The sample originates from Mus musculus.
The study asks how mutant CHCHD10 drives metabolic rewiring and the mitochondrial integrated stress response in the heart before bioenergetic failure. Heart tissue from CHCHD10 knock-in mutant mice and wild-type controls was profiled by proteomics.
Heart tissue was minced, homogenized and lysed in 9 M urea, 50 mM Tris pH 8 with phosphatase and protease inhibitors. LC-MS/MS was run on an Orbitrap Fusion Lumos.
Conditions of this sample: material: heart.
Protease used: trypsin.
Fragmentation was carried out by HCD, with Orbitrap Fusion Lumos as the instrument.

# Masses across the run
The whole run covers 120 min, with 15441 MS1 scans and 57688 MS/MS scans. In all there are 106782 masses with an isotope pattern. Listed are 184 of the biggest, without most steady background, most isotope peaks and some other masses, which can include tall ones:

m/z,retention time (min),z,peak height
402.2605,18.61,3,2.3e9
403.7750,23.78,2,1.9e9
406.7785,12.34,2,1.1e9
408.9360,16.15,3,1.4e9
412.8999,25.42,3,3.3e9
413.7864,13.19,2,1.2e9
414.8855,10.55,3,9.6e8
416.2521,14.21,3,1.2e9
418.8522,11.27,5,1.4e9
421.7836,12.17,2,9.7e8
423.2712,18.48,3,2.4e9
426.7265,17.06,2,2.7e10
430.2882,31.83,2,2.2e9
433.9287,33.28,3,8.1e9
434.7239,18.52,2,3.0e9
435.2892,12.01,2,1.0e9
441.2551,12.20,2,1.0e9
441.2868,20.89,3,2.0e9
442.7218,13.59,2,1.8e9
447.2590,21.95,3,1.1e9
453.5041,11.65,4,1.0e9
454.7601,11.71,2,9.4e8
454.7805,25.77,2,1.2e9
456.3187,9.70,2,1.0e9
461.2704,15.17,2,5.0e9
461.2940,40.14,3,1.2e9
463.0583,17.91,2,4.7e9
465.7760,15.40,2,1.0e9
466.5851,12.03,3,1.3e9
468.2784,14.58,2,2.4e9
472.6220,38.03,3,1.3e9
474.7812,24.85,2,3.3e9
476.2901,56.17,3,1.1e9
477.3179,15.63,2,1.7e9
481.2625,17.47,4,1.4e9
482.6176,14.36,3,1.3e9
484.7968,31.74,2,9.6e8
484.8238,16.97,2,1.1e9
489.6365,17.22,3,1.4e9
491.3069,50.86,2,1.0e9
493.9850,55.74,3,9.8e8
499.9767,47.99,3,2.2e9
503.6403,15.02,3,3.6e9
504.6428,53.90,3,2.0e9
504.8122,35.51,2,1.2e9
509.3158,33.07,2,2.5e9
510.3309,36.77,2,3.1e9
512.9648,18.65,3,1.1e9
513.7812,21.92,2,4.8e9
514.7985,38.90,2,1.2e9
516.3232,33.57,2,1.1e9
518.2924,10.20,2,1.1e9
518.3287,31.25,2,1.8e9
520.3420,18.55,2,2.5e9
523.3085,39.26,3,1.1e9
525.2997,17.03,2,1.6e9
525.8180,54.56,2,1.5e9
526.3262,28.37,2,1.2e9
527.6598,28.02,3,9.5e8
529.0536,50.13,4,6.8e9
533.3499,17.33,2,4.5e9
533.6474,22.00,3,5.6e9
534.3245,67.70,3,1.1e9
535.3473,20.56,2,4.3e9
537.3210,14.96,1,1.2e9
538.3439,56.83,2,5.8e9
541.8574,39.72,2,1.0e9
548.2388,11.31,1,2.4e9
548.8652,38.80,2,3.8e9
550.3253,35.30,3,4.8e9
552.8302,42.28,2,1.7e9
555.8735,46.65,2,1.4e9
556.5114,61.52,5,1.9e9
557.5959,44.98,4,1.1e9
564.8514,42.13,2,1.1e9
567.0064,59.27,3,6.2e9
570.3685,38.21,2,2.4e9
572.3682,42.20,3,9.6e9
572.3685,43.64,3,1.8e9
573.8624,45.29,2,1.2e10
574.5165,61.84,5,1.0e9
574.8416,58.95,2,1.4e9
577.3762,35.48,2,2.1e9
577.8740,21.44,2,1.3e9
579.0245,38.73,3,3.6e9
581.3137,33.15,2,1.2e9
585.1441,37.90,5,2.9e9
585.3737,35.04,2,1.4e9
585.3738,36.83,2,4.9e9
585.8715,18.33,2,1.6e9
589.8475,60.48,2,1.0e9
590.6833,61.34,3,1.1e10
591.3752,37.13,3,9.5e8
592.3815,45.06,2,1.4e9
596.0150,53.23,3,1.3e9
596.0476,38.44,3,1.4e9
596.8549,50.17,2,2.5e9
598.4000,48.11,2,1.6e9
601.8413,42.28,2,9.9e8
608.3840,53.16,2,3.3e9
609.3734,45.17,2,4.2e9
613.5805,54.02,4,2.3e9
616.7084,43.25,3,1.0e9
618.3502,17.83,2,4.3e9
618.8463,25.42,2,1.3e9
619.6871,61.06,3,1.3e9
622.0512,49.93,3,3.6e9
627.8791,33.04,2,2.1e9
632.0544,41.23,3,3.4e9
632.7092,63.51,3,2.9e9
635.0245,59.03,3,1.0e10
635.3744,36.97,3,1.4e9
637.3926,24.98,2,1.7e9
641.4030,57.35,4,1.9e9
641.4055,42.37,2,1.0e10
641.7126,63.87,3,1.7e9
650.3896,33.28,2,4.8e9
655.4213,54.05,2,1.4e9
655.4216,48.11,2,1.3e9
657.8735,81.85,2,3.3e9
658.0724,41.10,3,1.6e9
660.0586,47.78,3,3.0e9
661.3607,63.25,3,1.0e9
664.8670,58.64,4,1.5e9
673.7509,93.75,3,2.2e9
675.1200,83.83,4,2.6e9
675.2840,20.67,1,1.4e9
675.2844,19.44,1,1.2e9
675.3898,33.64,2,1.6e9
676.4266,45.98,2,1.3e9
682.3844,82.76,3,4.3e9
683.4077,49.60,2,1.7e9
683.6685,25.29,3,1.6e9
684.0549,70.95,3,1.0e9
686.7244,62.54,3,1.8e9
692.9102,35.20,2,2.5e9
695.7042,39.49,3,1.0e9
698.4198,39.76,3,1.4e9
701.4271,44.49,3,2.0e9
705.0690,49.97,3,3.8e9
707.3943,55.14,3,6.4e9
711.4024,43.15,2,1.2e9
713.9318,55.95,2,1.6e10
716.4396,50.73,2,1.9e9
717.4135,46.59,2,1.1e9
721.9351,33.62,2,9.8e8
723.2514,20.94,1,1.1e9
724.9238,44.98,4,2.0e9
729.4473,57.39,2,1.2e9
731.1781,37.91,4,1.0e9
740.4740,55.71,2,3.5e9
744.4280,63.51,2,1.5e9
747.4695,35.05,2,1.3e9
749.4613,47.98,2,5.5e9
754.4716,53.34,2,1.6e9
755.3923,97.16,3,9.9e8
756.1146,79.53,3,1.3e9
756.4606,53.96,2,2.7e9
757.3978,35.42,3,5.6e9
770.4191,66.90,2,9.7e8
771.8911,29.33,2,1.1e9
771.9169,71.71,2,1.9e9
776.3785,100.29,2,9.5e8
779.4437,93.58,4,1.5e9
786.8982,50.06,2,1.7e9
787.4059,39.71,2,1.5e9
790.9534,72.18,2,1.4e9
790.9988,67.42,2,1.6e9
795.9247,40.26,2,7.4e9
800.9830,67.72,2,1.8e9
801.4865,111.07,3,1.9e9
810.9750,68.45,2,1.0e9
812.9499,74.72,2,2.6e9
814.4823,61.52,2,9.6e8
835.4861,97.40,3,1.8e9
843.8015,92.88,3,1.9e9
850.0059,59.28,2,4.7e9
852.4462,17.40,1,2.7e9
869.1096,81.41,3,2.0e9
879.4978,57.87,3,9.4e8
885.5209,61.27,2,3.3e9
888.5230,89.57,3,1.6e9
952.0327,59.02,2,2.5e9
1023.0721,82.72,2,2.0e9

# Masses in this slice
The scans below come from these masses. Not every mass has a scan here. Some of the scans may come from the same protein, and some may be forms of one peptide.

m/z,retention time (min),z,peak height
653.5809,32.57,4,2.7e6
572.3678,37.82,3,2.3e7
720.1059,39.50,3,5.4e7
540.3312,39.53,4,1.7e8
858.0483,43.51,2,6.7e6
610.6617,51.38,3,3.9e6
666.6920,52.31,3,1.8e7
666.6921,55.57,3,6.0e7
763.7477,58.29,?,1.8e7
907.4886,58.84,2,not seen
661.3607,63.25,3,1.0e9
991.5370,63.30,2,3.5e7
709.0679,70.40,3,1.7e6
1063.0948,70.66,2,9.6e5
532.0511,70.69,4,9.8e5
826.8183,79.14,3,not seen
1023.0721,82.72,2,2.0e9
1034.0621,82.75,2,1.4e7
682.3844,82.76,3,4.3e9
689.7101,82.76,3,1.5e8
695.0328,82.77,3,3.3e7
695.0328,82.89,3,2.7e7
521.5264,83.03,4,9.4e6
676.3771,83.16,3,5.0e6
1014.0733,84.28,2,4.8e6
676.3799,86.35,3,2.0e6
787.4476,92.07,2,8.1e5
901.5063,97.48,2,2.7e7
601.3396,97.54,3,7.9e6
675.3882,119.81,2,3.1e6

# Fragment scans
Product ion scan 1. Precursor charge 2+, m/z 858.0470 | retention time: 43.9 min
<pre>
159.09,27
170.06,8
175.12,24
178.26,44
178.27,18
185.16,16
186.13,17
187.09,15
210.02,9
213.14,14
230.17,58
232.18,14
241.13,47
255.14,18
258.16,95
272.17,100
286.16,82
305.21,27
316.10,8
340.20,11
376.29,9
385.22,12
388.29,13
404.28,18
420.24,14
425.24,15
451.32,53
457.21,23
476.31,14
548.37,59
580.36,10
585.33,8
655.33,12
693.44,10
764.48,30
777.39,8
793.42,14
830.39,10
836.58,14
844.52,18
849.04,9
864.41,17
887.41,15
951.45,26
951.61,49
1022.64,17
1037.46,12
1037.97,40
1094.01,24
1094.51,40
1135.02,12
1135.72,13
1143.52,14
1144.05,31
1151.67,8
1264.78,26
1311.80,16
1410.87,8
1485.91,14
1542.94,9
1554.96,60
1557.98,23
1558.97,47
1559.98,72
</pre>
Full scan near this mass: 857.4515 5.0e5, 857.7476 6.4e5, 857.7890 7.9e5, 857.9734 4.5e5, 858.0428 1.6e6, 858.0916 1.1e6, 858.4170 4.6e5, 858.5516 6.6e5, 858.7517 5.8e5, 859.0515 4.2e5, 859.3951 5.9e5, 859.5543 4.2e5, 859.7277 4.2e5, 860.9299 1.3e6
Potential peptides: {"[TMTpro]-VK[TMTpro]DALEK[TMTpro]": "near certain"}
Labelled peaks:
- 451.32: y1
- 951.61: b3
- 764.48: y4
- 305.21: whole tag
- 1264.78: b6
- 404.28: b1
- 1022.64: b4
- 1311.80: y6
- 836.58: b2
- 1135.72: b5
- 693.44: y3
- 580.36: y2
- 849.04: parent-H2O++
- 376.29: a1

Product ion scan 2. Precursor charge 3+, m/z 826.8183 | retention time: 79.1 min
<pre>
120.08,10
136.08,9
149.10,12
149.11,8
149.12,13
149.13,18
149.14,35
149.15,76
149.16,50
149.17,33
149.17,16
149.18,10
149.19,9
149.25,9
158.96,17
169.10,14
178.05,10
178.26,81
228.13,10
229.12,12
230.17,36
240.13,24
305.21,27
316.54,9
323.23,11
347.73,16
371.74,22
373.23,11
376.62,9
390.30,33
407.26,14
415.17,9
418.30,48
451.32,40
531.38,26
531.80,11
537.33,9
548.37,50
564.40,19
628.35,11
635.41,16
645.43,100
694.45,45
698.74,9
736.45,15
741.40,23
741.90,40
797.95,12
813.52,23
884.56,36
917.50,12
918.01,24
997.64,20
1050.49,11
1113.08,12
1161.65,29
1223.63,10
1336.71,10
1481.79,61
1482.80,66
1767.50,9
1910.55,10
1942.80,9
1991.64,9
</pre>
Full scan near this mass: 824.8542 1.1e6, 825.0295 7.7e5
Potential peptides: {"[TMTpro]-ILNPAAIPEGQ[Deamidated]FIDSRK[TMTpro]": "likely"}
Labelled peaks:
- 645.43: b3
- 1482.80: y10 M+1
- 1481.79: y10
- 418.30: b1
- 694.45: y3
- 741.90: y10++ M+1
- 451.32: y1
- 884.56: b6
- 390.30: a1
- 305.21: whole tag
- 531.38: b2
- 240.13: int(PAA)
- 918.01: y14++ M+1
- 741.40: y10++
- 813.52: b5
- 997.64: b7
- 347.73: y3++
- 917.50: y14++
- 628.35: y8++
- 120.08: Imm-F

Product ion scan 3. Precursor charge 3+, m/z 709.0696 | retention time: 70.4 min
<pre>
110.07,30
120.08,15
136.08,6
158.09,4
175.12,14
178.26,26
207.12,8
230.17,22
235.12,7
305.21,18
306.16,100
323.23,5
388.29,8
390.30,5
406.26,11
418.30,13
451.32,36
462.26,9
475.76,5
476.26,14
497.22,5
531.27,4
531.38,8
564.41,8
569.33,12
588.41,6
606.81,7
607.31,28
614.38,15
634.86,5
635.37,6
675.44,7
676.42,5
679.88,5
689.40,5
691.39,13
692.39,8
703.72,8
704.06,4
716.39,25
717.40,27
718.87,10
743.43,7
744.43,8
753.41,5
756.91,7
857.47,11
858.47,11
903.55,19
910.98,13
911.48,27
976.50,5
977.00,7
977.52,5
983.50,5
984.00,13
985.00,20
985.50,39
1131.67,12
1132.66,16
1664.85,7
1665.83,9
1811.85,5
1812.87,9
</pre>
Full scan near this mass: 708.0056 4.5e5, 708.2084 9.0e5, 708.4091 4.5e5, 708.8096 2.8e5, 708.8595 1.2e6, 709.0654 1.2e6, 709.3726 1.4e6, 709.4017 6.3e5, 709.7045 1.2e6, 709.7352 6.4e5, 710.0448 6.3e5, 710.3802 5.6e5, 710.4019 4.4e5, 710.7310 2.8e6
Potential peptides: {"[TMTpro]-LLGSLDIDHNQ[Deamidated]YK[TMTpro]": "very likely"}
Labelled peaks:
- 451.32: y1
- 110.07: Imm-H
- 903.55: b6
- 305.21: whole tag
- 614.38: y2
- 418.30: b1
- 858.47: y4 M+1
- 857.47: y4
- 531.38: b2
- 675.44: b4
- 743.43: y3
- 588.41: b3
- 635.37: b9++ M+1
- 136.08: Imm-Y
- 390.30: a1
- 634.86: b9++

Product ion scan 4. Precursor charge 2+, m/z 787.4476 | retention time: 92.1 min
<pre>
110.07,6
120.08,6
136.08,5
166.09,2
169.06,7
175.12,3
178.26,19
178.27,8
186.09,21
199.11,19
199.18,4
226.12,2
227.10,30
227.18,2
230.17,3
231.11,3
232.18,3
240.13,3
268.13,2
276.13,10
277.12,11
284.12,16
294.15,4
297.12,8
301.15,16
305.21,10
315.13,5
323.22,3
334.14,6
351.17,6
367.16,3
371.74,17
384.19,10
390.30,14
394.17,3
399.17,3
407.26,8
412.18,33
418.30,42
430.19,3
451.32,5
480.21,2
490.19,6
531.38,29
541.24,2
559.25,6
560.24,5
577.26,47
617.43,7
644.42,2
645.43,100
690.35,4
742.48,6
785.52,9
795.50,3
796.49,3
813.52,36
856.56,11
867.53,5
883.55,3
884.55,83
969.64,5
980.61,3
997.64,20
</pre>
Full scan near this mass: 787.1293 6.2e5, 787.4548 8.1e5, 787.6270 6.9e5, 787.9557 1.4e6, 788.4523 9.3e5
Potential peptides: {"[TMTpro]-ILNPAAIPEGQF": "near certain"}
Labelled peaks:
- 645.43: b3
- 884.55: b6
- 577.26: y5
- 418.30: b1
- 813.52: b5
- 412.18: int(PEGQ)
- 227.10: int(PE)
- 531.38: b2
- 186.09: int(GQ)
- 997.64: b7
- 199.11: int(PE-CO)
- 284.12: int(PEG)
- 390.30: a1
- 856.56: a6
- 277.12: y2-NH3
- 276.13: y2-H2O
- 305.21: whole tag
- 785.52: a5
- 297.12: int(EGQ-H2O)
- 617.43: a3
- 120.08: Imm-F
- 559.25: y5-H2O
- 742.48: b4
- 334.14: y3-NH3
- 351.17: y3
- 969.64: a7
- 315.13: int(EGQ)
- 560.24: y5-NH3
- 867.53: b6-NH3
- 690.35: y6
- 294.15: y2
- 240.13: int(PAA)
- 796.49: b5-NH3
- 795.50: b5-H2O
- 980.61: b7-NH3
- 166.09: y1
- 480.21: y4

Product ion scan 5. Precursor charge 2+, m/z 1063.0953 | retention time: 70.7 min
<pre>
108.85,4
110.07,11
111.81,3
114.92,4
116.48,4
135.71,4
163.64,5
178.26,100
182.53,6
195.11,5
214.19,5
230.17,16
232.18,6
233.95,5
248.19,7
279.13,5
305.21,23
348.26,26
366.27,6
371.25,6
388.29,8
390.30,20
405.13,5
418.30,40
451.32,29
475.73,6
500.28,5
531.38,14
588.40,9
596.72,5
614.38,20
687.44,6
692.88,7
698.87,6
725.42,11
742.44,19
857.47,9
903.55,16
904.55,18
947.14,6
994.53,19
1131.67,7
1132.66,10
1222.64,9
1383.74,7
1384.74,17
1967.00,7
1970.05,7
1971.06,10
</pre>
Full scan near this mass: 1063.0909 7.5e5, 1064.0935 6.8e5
The same neutral mass as scan 3, at another charge and at about the same time. A modification may sit on another residue here, which would move the fragments between the two sites. Shared peaks include scan 3's b1, b2, b3, b6, y1, y2 and y4.
Potential peptides: {"[TMTpro]-LLGSLDIDHN[Deamidated]QYK[TMTpro]": "near certain"}
Labelled peaks:
- 418.30: b1
- 451.32: y1
- 305.21: whole tag
- 390.30: a1
- 614.38: y2
- 994.53: y5
- 742.44: y3
- 904.55: b6 M+1
- 903.55: b6
- 531.38: b2
- 110.07: Imm-H
- 725.42: y3-NH3
- 857.47: y4
- 588.40: b3
- 1222.64: y7
- 1383.74: b10
- 1131.67: b8

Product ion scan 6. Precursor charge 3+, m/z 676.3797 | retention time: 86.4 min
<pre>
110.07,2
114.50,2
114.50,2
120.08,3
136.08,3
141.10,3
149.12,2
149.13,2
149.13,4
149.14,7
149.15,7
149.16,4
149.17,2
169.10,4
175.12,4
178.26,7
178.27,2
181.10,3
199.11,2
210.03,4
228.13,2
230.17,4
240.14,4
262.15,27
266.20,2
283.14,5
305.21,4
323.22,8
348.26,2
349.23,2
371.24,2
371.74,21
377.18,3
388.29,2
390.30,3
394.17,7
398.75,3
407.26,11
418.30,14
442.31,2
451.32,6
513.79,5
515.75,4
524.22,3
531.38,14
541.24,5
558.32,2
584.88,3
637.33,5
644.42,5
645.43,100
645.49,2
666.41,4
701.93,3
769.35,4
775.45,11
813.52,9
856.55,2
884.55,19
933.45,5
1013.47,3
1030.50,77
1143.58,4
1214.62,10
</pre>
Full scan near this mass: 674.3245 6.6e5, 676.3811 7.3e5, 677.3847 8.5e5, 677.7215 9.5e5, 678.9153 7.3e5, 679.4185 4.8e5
Compared with scan 4, the neutral mass is about 453.24 Da heavier. The peaks in common include scan 4's b1, b2, b3, b5 and b6. Shifted by that mass: scan 4's y4 to 933.45 (y8 here), y5 to 1030.50 (y9 here), y6 to 1143.58 (y10 here).
Potential peptides: {"[TMTpro]-ILNPAAIPE[Dehydrated]GQFIDSR": "very likely"}
Labelled peaks:
- 645.43: b3
- 1030.50: y9
- 262.15: y2
- 884.55: b6
- 531.38: b2
- 418.30: b1
- 1214.62: y11
- 813.52: b5
- 394.17: int(PE[Dehydrated]GQ)
- 637.33: y5
- 283.14: int(NPA)
- 541.24: int(PE[Dehydrated]GQF)
- 933.45: y8
- 175.12: y1
- 240.14: int(PAA)
- 1143.58: y10
- 305.21: whole tag
- 515.75: y9++
- 169.10: int(PA)
- 390.30: a1
- 377.18: y3
- 1013.47: y9-NH3
- 120.08: Imm-F
- 141.10: int(PA-CO)
- 228.13: int(LN)

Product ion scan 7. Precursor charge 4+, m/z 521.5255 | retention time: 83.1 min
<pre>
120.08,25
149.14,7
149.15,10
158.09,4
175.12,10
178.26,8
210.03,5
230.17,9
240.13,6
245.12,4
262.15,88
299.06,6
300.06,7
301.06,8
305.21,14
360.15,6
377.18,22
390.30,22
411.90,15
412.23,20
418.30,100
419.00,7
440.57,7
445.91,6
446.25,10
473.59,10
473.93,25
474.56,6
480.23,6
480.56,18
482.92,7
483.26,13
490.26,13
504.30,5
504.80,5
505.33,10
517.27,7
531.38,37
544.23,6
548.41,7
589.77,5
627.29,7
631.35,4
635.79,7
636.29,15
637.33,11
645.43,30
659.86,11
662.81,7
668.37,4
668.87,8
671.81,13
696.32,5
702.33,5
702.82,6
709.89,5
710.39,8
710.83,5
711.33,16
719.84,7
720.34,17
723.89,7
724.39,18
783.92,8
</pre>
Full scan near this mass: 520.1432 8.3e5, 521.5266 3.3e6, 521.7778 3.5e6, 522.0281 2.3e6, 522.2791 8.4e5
Compared with scan 6, this peptide measures about 55.96 Da heavier. The peaks in common include that scan's b1, b2, b3, y1, y2, y3 and y5.
Potential peptides: {"[TMTpro]-ILNPAAIPEGQFIDSR + a calcium ion in place of two protons (+37.947 Da) (site open)": "very likely"}
Labelled peaks:
- 418.30: b1
- 262.15: y2
- 531.38: b2
- 645.43: b3
- 120.08: Imm-F
- 390.30: a1
- 377.18: y3
- 305.21: whole tag
- 490.26: y4
- 637.33: y5
- 175.12: y1
- 635.79: y11++
- 517.27: parent-NH3++++
- 719.84: y13++
- 240.13: int(PAA)
- 360.15: y3-NH3
- 710.83: y13-H2O++
- 245.12: y2-NH3
- 158.09: y1-NH3

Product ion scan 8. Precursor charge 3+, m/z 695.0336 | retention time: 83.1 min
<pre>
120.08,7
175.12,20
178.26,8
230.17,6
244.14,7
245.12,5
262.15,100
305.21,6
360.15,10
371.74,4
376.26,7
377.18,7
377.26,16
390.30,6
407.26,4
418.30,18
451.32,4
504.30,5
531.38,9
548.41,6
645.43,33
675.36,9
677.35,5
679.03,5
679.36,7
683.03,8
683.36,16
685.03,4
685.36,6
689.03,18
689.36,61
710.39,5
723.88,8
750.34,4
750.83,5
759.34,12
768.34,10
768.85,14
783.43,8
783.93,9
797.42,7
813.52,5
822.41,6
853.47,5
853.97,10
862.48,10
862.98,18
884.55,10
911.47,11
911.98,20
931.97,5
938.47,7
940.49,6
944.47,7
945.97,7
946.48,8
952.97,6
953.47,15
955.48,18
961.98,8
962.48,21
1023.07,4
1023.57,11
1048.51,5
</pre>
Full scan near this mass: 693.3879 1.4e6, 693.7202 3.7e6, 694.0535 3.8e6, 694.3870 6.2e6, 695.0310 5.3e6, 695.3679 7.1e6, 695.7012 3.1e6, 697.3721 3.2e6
The same neutral mass as scan 7, at another charge and at about the same time. Shared peaks include that scan's b1, b2, b3, y1, y2 and y3.
Potential peptides: {"[TMTpro]-ILNPAAIPEGQFIDSR plus a calcium ion in place of two protons (+37.947 Da), site not determined": "very likely"}
Labelled peaks:
- 262.15: y2
- 689.36: parent-NH3+++
- 645.43: b3
- 175.12: y1
- 689.03: parent-H2O+++
- 418.30: b1
- 768.85: y14-NH3++ M+1
- 768.34: y14-NH3++
- 360.15: y3-NH3
- 884.55: b6
- 531.38: b2
- 244.14: y2-H2O
- 377.18: y3
- 120.08: Imm-F
- 822.41: y7
- 305.21: whole tag
- 390.30: a1
- 813.52: b5
- 245.12: y2-NH3

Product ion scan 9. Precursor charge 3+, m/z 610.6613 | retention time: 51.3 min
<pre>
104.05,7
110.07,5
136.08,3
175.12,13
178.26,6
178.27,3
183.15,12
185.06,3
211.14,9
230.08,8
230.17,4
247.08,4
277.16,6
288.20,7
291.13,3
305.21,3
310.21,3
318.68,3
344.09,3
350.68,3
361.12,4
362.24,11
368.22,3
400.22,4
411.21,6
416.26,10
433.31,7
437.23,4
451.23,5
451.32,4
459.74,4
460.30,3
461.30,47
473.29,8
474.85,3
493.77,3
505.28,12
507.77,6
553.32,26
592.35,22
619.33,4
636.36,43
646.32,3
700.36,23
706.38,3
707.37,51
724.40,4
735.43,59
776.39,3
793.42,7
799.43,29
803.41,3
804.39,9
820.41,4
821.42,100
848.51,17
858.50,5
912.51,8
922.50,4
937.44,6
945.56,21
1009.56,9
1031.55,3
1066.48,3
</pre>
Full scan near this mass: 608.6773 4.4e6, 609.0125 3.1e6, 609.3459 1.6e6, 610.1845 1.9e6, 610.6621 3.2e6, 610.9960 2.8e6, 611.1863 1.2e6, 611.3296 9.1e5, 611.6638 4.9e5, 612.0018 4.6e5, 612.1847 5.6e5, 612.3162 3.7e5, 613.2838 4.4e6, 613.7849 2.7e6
Potential peptides: {"[TMTpro]-GVMDNPLVM[Oxidation]HQLR": "near certain"}
Labelled peaks:
- 821.42: b5
- 735.43: y6-CH4SO
- 707.37: b4
- 461.30: b2
- 636.36: y5-CH4SO
- 799.43: y6
- 553.32: y4
- 700.36: y5
- 592.35: b3
- 945.56: y8-CH4SO
- 848.51: y7-CH4SO
- 175.12: y1
- 183.15: int(PL-CO)
- 505.28: y8++
- 362.24: b1
- 416.26: y3
- 211.14: int(PL)
- 1009.56: y8
- 804.39: b5-NH3
- 230.08: int(DN)
- 473.29: y8-CH4SO++
- 912.51: y7
- 104.05: Imm-M
- 433.31: a2
- 793.42: a5
- 288.20: y2
- 277.16: y4++
- 110.07: Imm-H
- 247.08: int(MD)
- 400.22: y6++
- 361.12: int(MDN)
- 305.21: whole tag
- 1031.55: b7
- 350.68: y5++
- 318.68: y5-CH4SO++
- 803.41: b5-H2O
- 310.21: int(PLV)
- 368.22: y6-CH4SO++

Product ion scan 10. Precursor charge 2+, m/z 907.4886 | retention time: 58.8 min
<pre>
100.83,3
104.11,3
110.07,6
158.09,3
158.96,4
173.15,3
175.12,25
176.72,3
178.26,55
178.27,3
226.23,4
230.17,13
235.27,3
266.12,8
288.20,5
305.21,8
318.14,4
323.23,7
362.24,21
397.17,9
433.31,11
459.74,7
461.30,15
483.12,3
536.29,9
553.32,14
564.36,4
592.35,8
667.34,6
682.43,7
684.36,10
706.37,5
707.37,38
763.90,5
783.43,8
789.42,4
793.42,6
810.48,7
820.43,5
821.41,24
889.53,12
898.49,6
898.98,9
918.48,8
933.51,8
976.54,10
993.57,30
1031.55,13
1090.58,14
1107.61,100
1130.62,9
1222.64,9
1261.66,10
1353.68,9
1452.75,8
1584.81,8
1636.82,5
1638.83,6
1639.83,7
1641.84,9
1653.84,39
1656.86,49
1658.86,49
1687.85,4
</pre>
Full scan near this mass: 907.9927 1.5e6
Compared with scan 9, the neutral mass is about 16.00 Da lighter. The peaks in common include that scan's b2, b3, b4, b5, b7, y1, y2 and y4. Moved by the same mass: that scan's y5 to 684.36, y6 to 783.43, y8 to 993.57.
Potential peptides: {"[TMTpro]-GVMDNPLVMHQLR": "near certain"}
Labelled peaks:
- 1107.61: y9
- 707.37: b4
- 993.57: y8
- 175.12: y1
- 821.41: b5
- 362.24: b1
- 461.30: b2
- 1090.58: y9-NH3
- 553.32: y4
- 1031.55: b7
- 433.31: a2
- 1261.66: b9
- 684.36: y5
- 976.54: y8-NH3
- 1222.64: y10
- 1353.68: y11
- 536.29: y4-NH3
- 898.98: parent-NH3++
- 1130.62: b8
- 397.17: int(MHQ)
- 592.35: b3
- 305.21: whole tag
- 1452.75: y12
- 783.43: y6
- 918.48: b6
- 266.12: int(HQ)
- 110.07: Imm-H
- 898.49: parent-H2O++
- 793.42: a5
- 667.34: y5-NH3
- 763.90: b11++
- 706.37: int(PLVMHQ)
- 288.20: y2
- 820.43: b12++
- 564.36: a3
- 158.09: y1-NH3

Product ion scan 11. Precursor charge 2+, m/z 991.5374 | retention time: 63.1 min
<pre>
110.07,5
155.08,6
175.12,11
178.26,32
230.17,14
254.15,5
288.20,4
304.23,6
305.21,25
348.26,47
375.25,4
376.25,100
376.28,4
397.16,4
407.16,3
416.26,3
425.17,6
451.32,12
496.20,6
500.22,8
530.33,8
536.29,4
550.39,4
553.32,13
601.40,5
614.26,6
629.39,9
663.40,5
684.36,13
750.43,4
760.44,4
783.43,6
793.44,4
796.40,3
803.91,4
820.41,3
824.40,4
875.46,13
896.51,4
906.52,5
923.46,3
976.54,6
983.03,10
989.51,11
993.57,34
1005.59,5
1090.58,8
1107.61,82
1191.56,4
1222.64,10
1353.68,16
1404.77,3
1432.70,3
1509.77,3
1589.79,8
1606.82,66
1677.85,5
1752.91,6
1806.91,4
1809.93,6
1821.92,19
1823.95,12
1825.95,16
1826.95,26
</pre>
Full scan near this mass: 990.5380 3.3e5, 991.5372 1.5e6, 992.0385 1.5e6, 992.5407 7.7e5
Relative to scan 10, the neutral mass is about 168.10 Da heavier. The peaks in common include scan 10's y2, y4, y5, y6, y8, y9, y10 and y11. Shifted by that mass: scan 10's b1 to 530.33 (b3 here), b2 to 629.39 (b4 here), b3 to 760.44 (b5 here), b4 to 875.46 (b6 here), b5 to 989.51 (b7 here).
Potential peptides: {"[TMTpro]-APGVMDNPLVMHQLR": "near certain"}
Labelled peaks:
- 376.25: b1
- 1107.61: y9
- 1606.82: y14
- 348.26: a1
- 993.57: y8
- 305.21: whole tag
- 1353.68: y11
- 875.46: b6
- 684.36: y5
- 553.32: y4
- 175.12: y1
- 989.51: b7
- 1222.64: y10
- 983.03: parent-NH3++
- 629.39: b4
- 530.33: b3
- 500.22: int(PGVMD)
- 1090.58: y9-NH3
- 1589.79: y14-NH3
- 783.43: y6
- 976.54: y8-NH3
- 155.08: int(PG)
- 614.26: int(PGVMDN)
- 110.07: Imm-H
- 601.40: a4
- 254.15: int(PGV)
- 1677.85: b13-NH3
- 288.20: y2
- 760.44: b5
- 536.29: y4-NH3
- 397.16: int(MHQ)
- 896.51: y7
- 803.91: y14++
- 1509.77: y13
- 416.26: y3

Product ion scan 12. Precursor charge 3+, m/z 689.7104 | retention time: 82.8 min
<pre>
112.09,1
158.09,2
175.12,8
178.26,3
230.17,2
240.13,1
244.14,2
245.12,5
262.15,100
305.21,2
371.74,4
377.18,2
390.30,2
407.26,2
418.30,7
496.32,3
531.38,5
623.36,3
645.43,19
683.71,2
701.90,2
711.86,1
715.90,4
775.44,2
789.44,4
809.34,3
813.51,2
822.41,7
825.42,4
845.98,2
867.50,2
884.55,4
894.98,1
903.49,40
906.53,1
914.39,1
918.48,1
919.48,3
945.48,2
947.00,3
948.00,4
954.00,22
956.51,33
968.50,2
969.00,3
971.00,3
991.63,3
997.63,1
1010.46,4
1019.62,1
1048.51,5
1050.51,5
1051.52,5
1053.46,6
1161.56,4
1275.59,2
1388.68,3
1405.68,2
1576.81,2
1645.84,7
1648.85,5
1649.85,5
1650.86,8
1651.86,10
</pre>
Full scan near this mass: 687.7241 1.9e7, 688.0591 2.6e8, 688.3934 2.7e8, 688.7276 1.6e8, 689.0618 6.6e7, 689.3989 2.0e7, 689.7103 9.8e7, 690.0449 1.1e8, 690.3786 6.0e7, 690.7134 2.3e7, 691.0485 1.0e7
Compared with scan 7, this peptide measures about 15.96 Da lighter. Shared peaks include that scan's b1, b2, b3, y1, y2 and y3. Shifted by that mass, divided by the ion's charge: scan 7's y13++ to 711.86.
Potential peptides: {"[TMTpro]-ILNPAAIPEGQFIDSR plus a sodium ion in place of a proton (+21.982 Da), site not determined": "very likely"}
Labelled peaks:
- 262.15: y2
- 645.43: b3
- 175.12: y1
- 418.30: b1
- 822.41: y7
- 1053.46: y9-NH3
- 245.12: y2-NH3
- 531.38: b2
- 884.55: b6
- 825.42: y15++
- 390.30: a1
- 1405.68: y13-NH3
- 158.09: y1-NH3
- 244.14: y2-H2O
- 305.21: whole tag
- 683.71: parent-H2O+++
- 813.51: b5
- 377.18: y3
- 240.13: int(PAA)
- 112.09: Imm-R-NH3
- 711.86: y13++
- 997.63: b7

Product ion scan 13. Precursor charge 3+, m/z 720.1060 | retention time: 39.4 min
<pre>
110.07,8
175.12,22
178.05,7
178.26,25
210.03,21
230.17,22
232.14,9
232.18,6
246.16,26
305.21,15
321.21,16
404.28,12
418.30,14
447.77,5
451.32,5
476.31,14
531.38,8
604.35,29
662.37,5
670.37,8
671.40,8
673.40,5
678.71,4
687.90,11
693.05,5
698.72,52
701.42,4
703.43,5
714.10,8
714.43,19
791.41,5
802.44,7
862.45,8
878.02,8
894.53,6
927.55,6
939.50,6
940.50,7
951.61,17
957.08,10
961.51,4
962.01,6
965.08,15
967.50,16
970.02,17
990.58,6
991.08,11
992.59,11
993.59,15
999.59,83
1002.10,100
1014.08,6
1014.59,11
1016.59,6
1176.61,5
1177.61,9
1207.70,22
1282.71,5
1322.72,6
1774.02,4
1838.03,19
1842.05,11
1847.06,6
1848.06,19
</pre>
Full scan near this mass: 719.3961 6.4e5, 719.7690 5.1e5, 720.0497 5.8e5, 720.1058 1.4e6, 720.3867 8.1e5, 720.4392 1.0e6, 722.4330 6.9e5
Against scan 1, this peptide measures about 443.22 Da heavier. Shared peaks include that scan's b1 and b3. Shifted by that mass: that scan's y1 to 894.53 (y5 here), y4 to 1207.70 (y8 here).
Potential peptides: {"[TMTpro]-VK[TMTpro]DALEK[TMTpro]SEAR": "near certain"}
Labelled peaks:
- 604.35: y8++
- 246.16: y2
- 175.12: y1
- 1207.70: y8
- 714.43: parent-NH3+++
- 951.61: b3
- 305.21: whole tag
- 476.31: b3++
- 404.28: b1
- 957.08: b9++
- 714.10: parent-H2O+++
- 878.02: y10++
- 894.53: y5
- 1322.72: y9
- 447.77: y5++

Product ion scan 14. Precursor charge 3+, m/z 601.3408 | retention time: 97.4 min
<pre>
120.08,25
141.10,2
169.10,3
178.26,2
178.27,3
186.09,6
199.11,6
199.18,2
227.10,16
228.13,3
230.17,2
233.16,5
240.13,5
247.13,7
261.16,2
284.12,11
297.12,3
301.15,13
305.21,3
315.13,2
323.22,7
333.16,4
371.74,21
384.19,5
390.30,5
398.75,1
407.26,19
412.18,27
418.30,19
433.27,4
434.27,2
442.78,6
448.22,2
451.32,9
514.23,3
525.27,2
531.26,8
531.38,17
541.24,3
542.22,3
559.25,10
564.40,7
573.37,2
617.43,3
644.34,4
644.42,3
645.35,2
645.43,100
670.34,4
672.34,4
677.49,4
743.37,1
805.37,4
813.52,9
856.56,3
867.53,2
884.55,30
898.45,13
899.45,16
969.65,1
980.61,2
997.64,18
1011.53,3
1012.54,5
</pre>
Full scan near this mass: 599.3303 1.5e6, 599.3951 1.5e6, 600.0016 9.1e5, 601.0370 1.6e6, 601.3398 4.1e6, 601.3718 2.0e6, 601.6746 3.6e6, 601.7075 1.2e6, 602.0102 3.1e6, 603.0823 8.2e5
Compared with scan 4, the neutral mass is about 228.12 Da heavier. Recurring here: that scan's b1, b2, b3, b5, b6 and b7. Shifted by that mass: that scan's y5 to 805.37 (y7 here).
Potential peptides: {"[TMTpro]-ILNPAAIPEGQFID": "near certain"}
Labelled peaks:
- 645.43: b3
- 884.55: b6
- 412.18: int(PEGQ)
- 120.08: Imm-F
- 418.30: b1
- 997.64: b7
- 531.38: b2
- 227.10: int(PE)
- 284.12: int(PEG)
- 559.25: int(PEGQF)
- 813.52: b5
- 247.13: y2
- 199.11: int(PE-CO)
- 186.09: int(GQ)
- 240.13: int(PAA)
- 233.16: int(FI-CO)
- 390.30: a1
- 672.34: int(PEGQFI)
- 805.37: y7
- 333.16: int(GQF)
- 305.21: whole tag
- 169.10: int(PA)
- 617.43: a3
- 856.56: a6
- 228.13: int(LN)
- 297.12: int(EGQ-H2O)
- 980.61: b7-NH3
- 867.53: b6-NH3
- 315.13: int(EGQ)
- 261.16: int(FI)
- 141.10: int(PA-CO)
- 969.65: a7

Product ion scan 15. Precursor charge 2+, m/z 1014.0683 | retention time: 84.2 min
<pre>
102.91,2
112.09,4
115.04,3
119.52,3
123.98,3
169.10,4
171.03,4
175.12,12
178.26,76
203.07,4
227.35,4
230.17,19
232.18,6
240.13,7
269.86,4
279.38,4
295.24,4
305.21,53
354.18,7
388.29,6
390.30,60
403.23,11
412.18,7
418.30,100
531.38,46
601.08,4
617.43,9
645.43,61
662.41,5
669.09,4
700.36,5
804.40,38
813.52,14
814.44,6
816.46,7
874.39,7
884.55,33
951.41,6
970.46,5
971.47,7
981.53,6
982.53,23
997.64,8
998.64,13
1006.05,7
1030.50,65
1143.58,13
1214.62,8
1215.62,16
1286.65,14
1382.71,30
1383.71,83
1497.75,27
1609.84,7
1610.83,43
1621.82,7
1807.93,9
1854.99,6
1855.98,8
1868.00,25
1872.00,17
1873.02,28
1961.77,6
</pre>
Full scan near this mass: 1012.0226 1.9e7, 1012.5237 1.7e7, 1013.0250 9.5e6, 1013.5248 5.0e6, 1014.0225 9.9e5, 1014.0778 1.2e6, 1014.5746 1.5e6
Same neutral mass as scan 6, at another charge, but 2 min earlier. A modification may sit on another residue here, which would move the fragments between the two sites. Recurring here: that scan's b2, b3, b5, b6, y1, y9, y10 and y11.
Potential peptides: {"[TMTpro]-ILNPAAIPEGQFID[Dehydrated]SR": "toss-up", "[TMTpro]-ILNPAAIPEGQFIDS[Dehydrated]R": "long shot"}
Labelled peaks (best match):
- 418.30: b1
- 1030.50: y9
- 645.43: b3
- 390.30: a1
- 305.21: whole tag
- 531.38: b2
- 804.40: y7
- 884.55: b6
- 1382.71: y13
- 813.52: b5
- 1143.58: y10
- 175.12: y1
- 617.43: a3
- 997.64: b7
- 1214.62: y11
- 412.18: int(PEGQ)
- 240.13: int(PAA)
- 354.18: int(NPAA)
- 1609.84: y15
- 112.09: Imm-R-NH3
- 169.10: int(PA)

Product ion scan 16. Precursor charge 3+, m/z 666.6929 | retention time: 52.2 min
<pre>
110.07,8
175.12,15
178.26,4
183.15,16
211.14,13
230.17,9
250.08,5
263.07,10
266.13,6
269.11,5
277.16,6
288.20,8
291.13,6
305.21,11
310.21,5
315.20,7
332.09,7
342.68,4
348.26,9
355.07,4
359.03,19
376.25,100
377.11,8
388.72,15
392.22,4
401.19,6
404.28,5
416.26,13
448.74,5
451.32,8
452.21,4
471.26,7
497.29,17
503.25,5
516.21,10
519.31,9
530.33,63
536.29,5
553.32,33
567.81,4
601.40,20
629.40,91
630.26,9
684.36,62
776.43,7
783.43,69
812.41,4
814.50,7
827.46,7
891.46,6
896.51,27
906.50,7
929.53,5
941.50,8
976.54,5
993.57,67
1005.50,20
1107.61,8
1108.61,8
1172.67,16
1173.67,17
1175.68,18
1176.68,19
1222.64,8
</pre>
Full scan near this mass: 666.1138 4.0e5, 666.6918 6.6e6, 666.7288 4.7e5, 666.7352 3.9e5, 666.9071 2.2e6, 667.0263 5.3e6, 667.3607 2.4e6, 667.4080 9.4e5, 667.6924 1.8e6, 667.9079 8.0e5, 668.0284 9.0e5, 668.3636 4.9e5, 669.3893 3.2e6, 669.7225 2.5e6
Compared with scan 11, this peptide measures about 16.00 Da heavier. Shared peaks include that scan's y3, y4, y5, y6, y7, y8, y9 and y10. Moved by the same mass: scan 11's b5 to 776.43, b6 to 891.46, b7 to 1005.50.
Potential peptides: {"[TMTpro]-APGVM[Oxidation]DNPLVMHQLR": "near certain"}
Labelled peaks:
- 376.25: b1
- 629.40: b4
- 783.43: y6
- 993.57: y8
- 530.33: b3
- 684.36: y5
- 553.32: y4
- 896.51: y7
- 601.40: a4
- 1005.50: b7
- 497.29: y8++
- 183.15: int(PL-CO)
- 175.12: y1
- 211.14: int(PL)
- 416.26: y3
- 305.21: whole tag
- 516.21: int(PGVM[Oxidation]D)
- 263.07: int(M[Oxidation]D)
- 630.26: int(PGVM[Oxidation]DN)
- 348.26: a1
- 1222.64: y10
- 941.50: b7-CH4SO
- 288.20: y2
- 377.11: int(M[Oxidation]DN)
- 1108.61: y9 M+1
- 1107.61: y9
- 110.07: Imm-H
- 776.43: b5
- 827.46: b6-CH4SO
- 891.46: b6
- 277.16: y4++
- 401.19: int(PGVM[Oxidation])
- 266.13: int(HQ)
- 310.21: int(PLV)
- 536.29: y4-NH3
- 976.54: y8-NH3
- 269.11: int(MH)
- 392.22: y6++
- 342.68: y5++

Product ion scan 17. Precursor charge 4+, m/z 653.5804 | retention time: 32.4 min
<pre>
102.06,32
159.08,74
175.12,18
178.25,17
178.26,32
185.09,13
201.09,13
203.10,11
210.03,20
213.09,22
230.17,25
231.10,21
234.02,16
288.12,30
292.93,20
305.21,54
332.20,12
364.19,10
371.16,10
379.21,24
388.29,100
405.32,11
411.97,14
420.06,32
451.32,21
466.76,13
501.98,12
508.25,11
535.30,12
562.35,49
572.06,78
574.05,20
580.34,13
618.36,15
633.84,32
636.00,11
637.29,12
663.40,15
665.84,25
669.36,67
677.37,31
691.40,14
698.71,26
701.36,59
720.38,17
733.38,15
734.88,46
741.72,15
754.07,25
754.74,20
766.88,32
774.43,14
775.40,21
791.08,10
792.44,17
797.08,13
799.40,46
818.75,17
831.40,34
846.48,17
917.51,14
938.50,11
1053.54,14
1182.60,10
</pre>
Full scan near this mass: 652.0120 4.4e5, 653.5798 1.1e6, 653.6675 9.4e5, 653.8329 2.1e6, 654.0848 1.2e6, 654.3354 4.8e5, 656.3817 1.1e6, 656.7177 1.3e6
Potential peptides: {"SAETEK[TMTpro]EMANM[Oxidation]K[TMTpro]EEFGR": "near certain"}
Labelled peaks:
- 159.08: b2
- 669.36: y9-CH4SO++
- 701.36: y9++
- 305.21: whole tag
- 799.40: y11-CH4SO++
- 734.88: y10-CH4SO++
- 831.40: y11++
- 766.88: y10++
- 102.06: Imm-E
- 633.84: y8-CH4SO++
- 288.12: b3
- 698.71: y12+++
- 665.84: y8++
- 379.21: y3
- 775.40: y14+++
- 175.12: y1
- 792.44: int(ETEK[TMTpro])
- 663.40: int(TEK[TMTpro])
- 741.72: y13+++
- 691.40: int(EK[TMTpro]E)
- 466.76: b6-H2O++
- 535.30: y6++
- 637.29: y5
- 508.25: y4
- 371.16: b4-H2O

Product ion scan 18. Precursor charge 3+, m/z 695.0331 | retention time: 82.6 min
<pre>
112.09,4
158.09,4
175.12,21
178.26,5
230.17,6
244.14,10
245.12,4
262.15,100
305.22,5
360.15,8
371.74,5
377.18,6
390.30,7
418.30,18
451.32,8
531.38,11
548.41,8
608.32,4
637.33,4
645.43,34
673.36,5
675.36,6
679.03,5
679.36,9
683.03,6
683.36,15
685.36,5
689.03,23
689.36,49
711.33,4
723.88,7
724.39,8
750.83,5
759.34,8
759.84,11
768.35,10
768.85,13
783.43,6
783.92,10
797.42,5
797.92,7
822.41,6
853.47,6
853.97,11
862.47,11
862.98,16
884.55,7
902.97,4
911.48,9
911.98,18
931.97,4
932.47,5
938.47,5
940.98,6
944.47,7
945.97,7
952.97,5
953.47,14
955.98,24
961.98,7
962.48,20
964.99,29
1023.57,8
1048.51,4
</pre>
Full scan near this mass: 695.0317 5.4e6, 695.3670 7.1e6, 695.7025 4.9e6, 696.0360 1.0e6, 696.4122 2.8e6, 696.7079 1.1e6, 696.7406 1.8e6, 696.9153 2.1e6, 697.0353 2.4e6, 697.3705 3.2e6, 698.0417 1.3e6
Same precursor as scan 8. Recurring here: scan 8's b1, b2, b3, b6, y1, y2, y3 and y7.
Potential peptides: {"[TMTpro]-ILNPAAIPEGQFIDSR with a calcium ion in place of two protons (+37.947 Da) (unlocalised)": "very likely"}
Labelled peaks:
- 262.15: y2
- 689.36: parent-NH3+++
- 645.43: b3
- 689.03: parent-H2O+++
- 175.12: y1
- 418.30: b1
- 768.85: y14-NH3++ M+1
- 531.38: b2
- 768.35: y14-NH3++
- 244.14: y2-H2O
- 360.15: y3-NH3
- 884.55: b6
- 390.30: a1
- 377.18: y3
- 822.41: y7
- 305.22: whole tag
- 158.09: y1-NH3
- 245.12: y2-NH3
- 637.33: y5
- 112.09: Imm-R-NH3

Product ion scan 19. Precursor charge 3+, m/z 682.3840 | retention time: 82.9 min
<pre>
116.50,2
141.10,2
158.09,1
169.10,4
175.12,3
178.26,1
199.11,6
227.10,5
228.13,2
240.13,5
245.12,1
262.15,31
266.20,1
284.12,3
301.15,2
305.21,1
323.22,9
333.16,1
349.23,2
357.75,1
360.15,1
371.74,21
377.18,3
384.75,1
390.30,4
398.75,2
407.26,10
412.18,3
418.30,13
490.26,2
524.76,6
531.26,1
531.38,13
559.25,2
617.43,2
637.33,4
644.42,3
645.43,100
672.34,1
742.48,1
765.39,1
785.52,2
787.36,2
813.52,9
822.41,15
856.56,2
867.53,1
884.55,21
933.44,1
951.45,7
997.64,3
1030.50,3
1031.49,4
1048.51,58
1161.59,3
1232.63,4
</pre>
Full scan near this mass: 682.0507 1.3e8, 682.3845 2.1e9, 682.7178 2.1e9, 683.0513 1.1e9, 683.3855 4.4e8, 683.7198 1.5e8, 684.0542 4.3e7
Compared with scan 6, the neutral mass is about 18.01 Da heavier. The peaks in common include that scan's b2, b3, b5, b6, y1, y2, y3 and y5. Shifted by that mass, divided by the ion's charge: that scan's y8 to 951.45, y9 to 1048.51, y9++ to 524.76, y10 to 1161.59, y11 to 1232.63.
Potential peptides: {"[TMTpro]-ILNPAAIPEGQFIDSR": "near certain"}
Labelled peaks:
- 645.43: b3
- 1048.51: y9
- 262.15: y2
- 884.55: b6
- 822.41: y7
- 418.30: b1
- 531.38: b2
- 813.52: b5
- 951.45: y8
- 524.76: y9++
- 199.11: int(PE-CO)
- 227.10: int(PE)
- 240.13: int(PAA)
- 1232.63: y11
- 169.10: int(PA)
- 637.33: y5
- 390.30: a1
- 1031.49: y9-NH3
- 412.18: int(PEGQ)
- 1161.59: y10
- 1030.50: y9-H2O
- 175.12: y1
- 377.18: y3
- 997.64: b7
- 284.12: int(PEG)
- 617.43: a3
- 856.56: a6
- 559.25: int(PEGQF)
- 228.13: int(LN)
- 141.10: int(PA-CO)
- 490.26: y4
- 785.52: a5
- 245.12: y2-NH3
- 333.16: int(GQF)
- 742.48: b4
- 765.39: y6
- 672.34: int(PEGQFI)
- 305.21: whole tag
- 867.53: b6-NH3
- 933.44: y8-H2O
- 360.15: y3-NH3
- 158.09: y1-NH3

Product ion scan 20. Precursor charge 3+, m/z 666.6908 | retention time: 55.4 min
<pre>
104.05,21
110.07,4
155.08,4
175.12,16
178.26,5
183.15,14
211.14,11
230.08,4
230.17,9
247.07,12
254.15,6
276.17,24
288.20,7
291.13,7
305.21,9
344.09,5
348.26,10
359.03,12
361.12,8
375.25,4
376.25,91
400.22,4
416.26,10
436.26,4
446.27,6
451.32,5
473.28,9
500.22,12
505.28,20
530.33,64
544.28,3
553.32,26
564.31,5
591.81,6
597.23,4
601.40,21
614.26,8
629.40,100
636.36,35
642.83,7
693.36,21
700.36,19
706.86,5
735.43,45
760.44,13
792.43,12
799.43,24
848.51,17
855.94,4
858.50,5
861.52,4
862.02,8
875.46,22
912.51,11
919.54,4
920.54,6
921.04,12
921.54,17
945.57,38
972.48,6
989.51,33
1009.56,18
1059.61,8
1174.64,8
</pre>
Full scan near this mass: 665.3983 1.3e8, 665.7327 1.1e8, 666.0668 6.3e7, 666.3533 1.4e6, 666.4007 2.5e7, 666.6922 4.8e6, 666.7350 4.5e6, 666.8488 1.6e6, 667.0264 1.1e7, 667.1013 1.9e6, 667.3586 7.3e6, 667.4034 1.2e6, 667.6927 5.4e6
The same precursor as scan 16, but 3 min later. A modification may sit on another residue here, which would move the fragments between the two sites. The peaks in common include that scan's b1, b3, b4, y1, y2, y3 and y4.
Potential peptides: {"[TMTpro]-APGVMDNPLVM[Oxidation]HQLR": "near certain"}
Labelled peaks:
- 629.40: b4
- 376.25: b1
- 530.33: b3
- 735.43: y6-CH4SO
- 945.57: y8-CH4SO
- 636.36: y5-CH4SO
- 989.51: b7
- 553.32: y4
- 799.43: y6
- 875.46: b6
- 601.40: a4
- 104.05: Imm-M
- 505.28: y8++
- 700.36: y5
- 1009.56: y8
- 848.51: y7-CH4SO
- 175.12: y1
- 183.15: int(PL-CO)
- 760.44: b5
- 500.22: int(PGVMD)
- 247.07: int(MD)
- 912.51: y7
- 211.14: int(PL)
- 348.26: a1
- 416.26: y3
- 473.28: y8-CH4SO++
- 305.21: whole tag
- 1174.64: y10-CH4SO
- 614.26: int(PGVMDN)
- 361.12: int(MDN)
- 1059.61: y9-CH4SO
- 288.20: y2
- 254.15: int(PGV)
- 972.48: b7-NH3
- 400.22: y6++
- 855.94: b13++
- 155.08: int(PG)
- 110.07: Imm-H
- 230.08: int(DN)

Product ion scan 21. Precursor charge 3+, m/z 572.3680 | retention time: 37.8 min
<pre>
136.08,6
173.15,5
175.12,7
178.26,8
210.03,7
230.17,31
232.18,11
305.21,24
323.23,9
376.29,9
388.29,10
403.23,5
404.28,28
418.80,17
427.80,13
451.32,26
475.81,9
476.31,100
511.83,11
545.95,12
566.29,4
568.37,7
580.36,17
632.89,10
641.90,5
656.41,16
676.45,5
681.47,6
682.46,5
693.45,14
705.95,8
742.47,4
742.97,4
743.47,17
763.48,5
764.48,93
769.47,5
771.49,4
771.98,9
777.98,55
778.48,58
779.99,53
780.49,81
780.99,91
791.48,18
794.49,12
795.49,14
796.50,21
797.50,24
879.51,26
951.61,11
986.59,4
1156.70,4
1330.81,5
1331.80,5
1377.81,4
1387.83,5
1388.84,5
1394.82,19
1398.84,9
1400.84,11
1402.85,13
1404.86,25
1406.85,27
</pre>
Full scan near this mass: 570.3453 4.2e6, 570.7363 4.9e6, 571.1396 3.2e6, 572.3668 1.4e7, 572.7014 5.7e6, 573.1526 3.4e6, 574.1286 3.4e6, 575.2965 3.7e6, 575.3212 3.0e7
The same neutral mass as scan 1, in a different charge state, but 6 min earlier. Shared peaks include scan 1's b1, b3, y1, y2, y3 and y4.
Potential peptides: {"[TMTpro]-VK[TMTpro]DALEK[TMTpro]": "near certain"}
Labelled peaks:
- 476.31: b3++
- 764.48: y4
- 404.28: b1
- 451.32: y1
- 879.51: y5
- 305.21: whole tag
- 418.80: b2++
- 580.36: y2
- 656.41: y6++
- 693.45: y3
- 951.61: b3
- 511.83: b4++
- 632.89: b6++
- 376.29: a1
- 568.37: b5++

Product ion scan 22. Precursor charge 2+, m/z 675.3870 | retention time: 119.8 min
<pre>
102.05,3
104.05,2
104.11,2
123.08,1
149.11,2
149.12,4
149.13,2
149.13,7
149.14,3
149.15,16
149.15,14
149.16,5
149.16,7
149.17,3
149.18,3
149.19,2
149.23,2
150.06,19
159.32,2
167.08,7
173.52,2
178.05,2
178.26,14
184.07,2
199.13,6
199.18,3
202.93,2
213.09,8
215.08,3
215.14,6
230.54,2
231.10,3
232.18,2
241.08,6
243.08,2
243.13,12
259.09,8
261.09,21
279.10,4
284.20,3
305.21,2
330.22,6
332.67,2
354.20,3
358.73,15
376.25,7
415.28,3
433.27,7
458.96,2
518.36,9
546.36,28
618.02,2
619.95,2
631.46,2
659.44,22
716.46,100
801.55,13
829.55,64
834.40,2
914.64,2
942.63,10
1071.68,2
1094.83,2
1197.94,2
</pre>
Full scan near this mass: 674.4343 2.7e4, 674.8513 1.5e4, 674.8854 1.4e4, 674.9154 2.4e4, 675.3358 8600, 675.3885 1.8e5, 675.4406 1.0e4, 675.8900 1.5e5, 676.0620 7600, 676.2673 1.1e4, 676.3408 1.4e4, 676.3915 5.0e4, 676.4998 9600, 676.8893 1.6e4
Potential peptides: {"[TMTpro]-AGLLGLLEEM": "near certain"}
Labelled peaks:
- 716.46: b5
- 829.55: b6
- 546.36: b3
- 659.44: b4
- 261.09: y2-H2O
- 150.06: y1
- 801.55: a6
- 243.13: int(LE)
- 942.63: b7
- 518.36: a3
- 259.09: int(EE)
- 433.27: b2
- 376.25: b1
- 215.14: int(LE-CO)
- 241.08: int(EE-H2O)
- 279.10: y2
- 284.20: int(GLL)
- 231.10: int(EE-CO)
- 102.05: Imm-E
- 914.64: a7
- 1071.68: b8
- 104.05: Imm-M
- 305.21: whole tag

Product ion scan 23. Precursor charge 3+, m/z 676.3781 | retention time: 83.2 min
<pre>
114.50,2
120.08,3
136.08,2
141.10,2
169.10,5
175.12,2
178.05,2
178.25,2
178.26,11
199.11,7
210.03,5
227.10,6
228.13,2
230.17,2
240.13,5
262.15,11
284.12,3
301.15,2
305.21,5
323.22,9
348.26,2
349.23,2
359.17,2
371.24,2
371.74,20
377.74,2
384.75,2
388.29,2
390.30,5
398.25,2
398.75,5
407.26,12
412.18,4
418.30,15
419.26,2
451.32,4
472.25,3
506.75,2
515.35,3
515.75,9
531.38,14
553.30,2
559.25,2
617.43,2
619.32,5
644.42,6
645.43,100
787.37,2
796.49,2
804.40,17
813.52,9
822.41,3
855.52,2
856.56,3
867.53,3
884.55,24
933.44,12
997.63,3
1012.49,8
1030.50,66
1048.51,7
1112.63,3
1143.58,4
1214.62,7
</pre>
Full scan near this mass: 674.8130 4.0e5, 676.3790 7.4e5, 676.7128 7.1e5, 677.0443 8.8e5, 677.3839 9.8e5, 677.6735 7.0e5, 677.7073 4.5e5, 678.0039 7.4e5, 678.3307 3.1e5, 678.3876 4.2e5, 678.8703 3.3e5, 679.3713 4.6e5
The same precursor as scan 6, but 3 min earlier. A modification may sit on another residue here, which would move the fragments between the two sites. The peaks in common include scan 6's b6, y1, y2, y8, y9, y9++, y10 and y11.
Potential peptides: {"[TMTpro]-ILNPAAIPEGQFID[Dehydrated]SR": "very likely"}
Labelled peaks:
- 645.43: b3
- 1030.50: y9
- 884.55: b6
- 804.40: y7
- 418.30: b1
- 531.38: b2
- 933.44: y8
- 262.15: y2
- 813.52: b5
- 515.75: y9++
- 1012.49: y9-H2O
- 199.11: int(PE-CO)
- 1214.62: y11
- 227.10: int(PE)
- 619.32: y5
- 169.10: int(PA)
- 240.13: int(PAA)
- 390.30: a1
- 305.21: whole tag
- 412.18: int(PEGQ)
- 1143.58: y10
- 120.08: Imm-F
- 472.25: y4
- 997.63: b7
- 284.12: int(PEG)
- 856.56: a6
- 867.53: b6-NH3
- 228.13: int(LN)
- 141.10: int(PA-CO)
- 175.12: y1
- 796.49: b5-NH3
- 359.17: y3
- 506.75: y9-H2O++
- 559.25: int(PEGQF)
- 787.37: y7-NH3
- 617.43: a3

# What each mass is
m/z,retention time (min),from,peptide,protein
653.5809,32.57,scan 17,SAETEK[TMTpro]EMANM[Oxidation]K[TMTpro]EEFGR,Myh6
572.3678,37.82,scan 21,[TMTpro]-VK[TMTpro]DALEK[TMTpro],Myh6 (or a close relative)
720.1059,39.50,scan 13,[TMTpro]-VK[TMTpro]DALEK[TMTpro]SEAR,Myh6 (or a close relative)
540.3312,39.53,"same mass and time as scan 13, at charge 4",[TMTpro]-VK[TMTpro]DALEK[TMTpro]SEAR,Myh6 (or a close relative)
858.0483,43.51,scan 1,[TMTpro]-VK[TMTpro]DALEK[TMTpro],Myh6 (or a close relative)
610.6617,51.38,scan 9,[TMTpro]-GVMDNPLVM[Oxidation]HQLR,Myh6 (or a close relative)
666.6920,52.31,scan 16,[TMTpro]-APGVM[Oxidation]DNPLVMHQLR,Myh6
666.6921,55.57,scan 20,[TMTpro]-APGVMDNPLVM[Oxidation]HQLR,Myh6
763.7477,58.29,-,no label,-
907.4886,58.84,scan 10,[TMTpro]-GVMDNPLVMHQLR,Myh6 (or a close relative)
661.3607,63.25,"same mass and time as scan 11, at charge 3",[TMTpro]-APGVMDNPLVMHQLR,Myh6
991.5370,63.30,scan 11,[TMTpro]-APGVMDNPLVMHQLR,Myh6
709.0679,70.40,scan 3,[TMTpro]-LLGSLDIDHNQ[Deamidated]YK[TMTpro],Myh6 (or a close relative)
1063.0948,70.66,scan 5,[TMTpro]-LLGSLDIDHN[Deamidated]QYK[TMTpro],Myh6 (or a close relative)
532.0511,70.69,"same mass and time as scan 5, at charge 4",[TMTpro]-LLGSLDIDHN[Deamidated]QYK[TMTpro],Myh6 (or a close relative)
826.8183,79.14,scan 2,[TMTpro]-ILNPAAIPEGQ[Deamidated]FIDSRK[TMTpro] (uncertain),"Myh6 (or a close relative), if the peptide is right"
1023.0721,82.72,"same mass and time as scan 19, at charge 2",[TMTpro]-ILNPAAIPEGQFIDSR,Myh6 (or a close relative)
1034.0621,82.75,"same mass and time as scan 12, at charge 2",[TMTpro]-ILNPAAIPEGQFIDSR with a sodium ion in place of a proton (+21.982 Da) (unlocalised),Myh6 (or a close relative)
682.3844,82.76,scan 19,[TMTpro]-ILNPAAIPEGQFIDSR,Myh6 (or a close relative)
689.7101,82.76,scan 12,"[TMTpro]-ILNPAAIPEGQFIDSR and a sodium ion in place of a proton (+21.982 Da), position not fixed by the fragments",Myh6 (or a close relative)
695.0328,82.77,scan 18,"[TMTpro]-ILNPAAIPEGQFIDSR, carrying a calcium ion in place of two protons (+37.947 Da) at an undetermined site",Myh6 (or a close relative)
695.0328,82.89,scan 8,[TMTpro]-ILNPAAIPEGQFIDSR with a calcium ion in place of two protons (+37.947 Da); the site is not settled,Myh6 (or a close relative)
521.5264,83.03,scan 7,"[TMTpro]-ILNPAAIPEGQFIDSR plus a calcium ion in place of two protons (+37.947 Da), site not determined",Myh6 (or a close relative)
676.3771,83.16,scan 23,[TMTpro]-ILNPAAIPEGQFID[Dehydrated]SR,Myh6 (or a close relative)
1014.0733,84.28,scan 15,[TMTpro]-ILNPAAIPEGQFID[Dehydrated]SR (site uncertain),Myh6 (or a close relative)
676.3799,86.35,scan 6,[TMTpro]-ILNPAAIPE[Dehydrated]GQFIDSR,Myh6 (or a close relative)
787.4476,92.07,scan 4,[TMTpro]-ILNPAAIPEGQF,Myh6 (or a close relative)
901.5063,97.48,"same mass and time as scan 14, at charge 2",[TMTpro]-ILNPAAIPEGQFID,Myh6 (or a close relative)
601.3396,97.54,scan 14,[TMTpro]-ILNPAAIPEGQFID,Myh6 (or a close relative)
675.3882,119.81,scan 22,[TMTpro]-AGLLGLLEEM,Myh6 (or a close relative)

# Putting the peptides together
- Scans 1, 3, 4, 5, 6, 7, 8, 9, 10, 11, 12, 13, 14, 15, 16, 17, 18, 19, 20, 21, 22 and 23: 10 peptides of Myosin-6 (Myh6, Q02566). These scans cover residues 682-696, 726-741, 747-759, 769-778 and 844-871 of its 1938 residues. 8 of the peptides could also come from a close relative. Scan 2 may belong here too.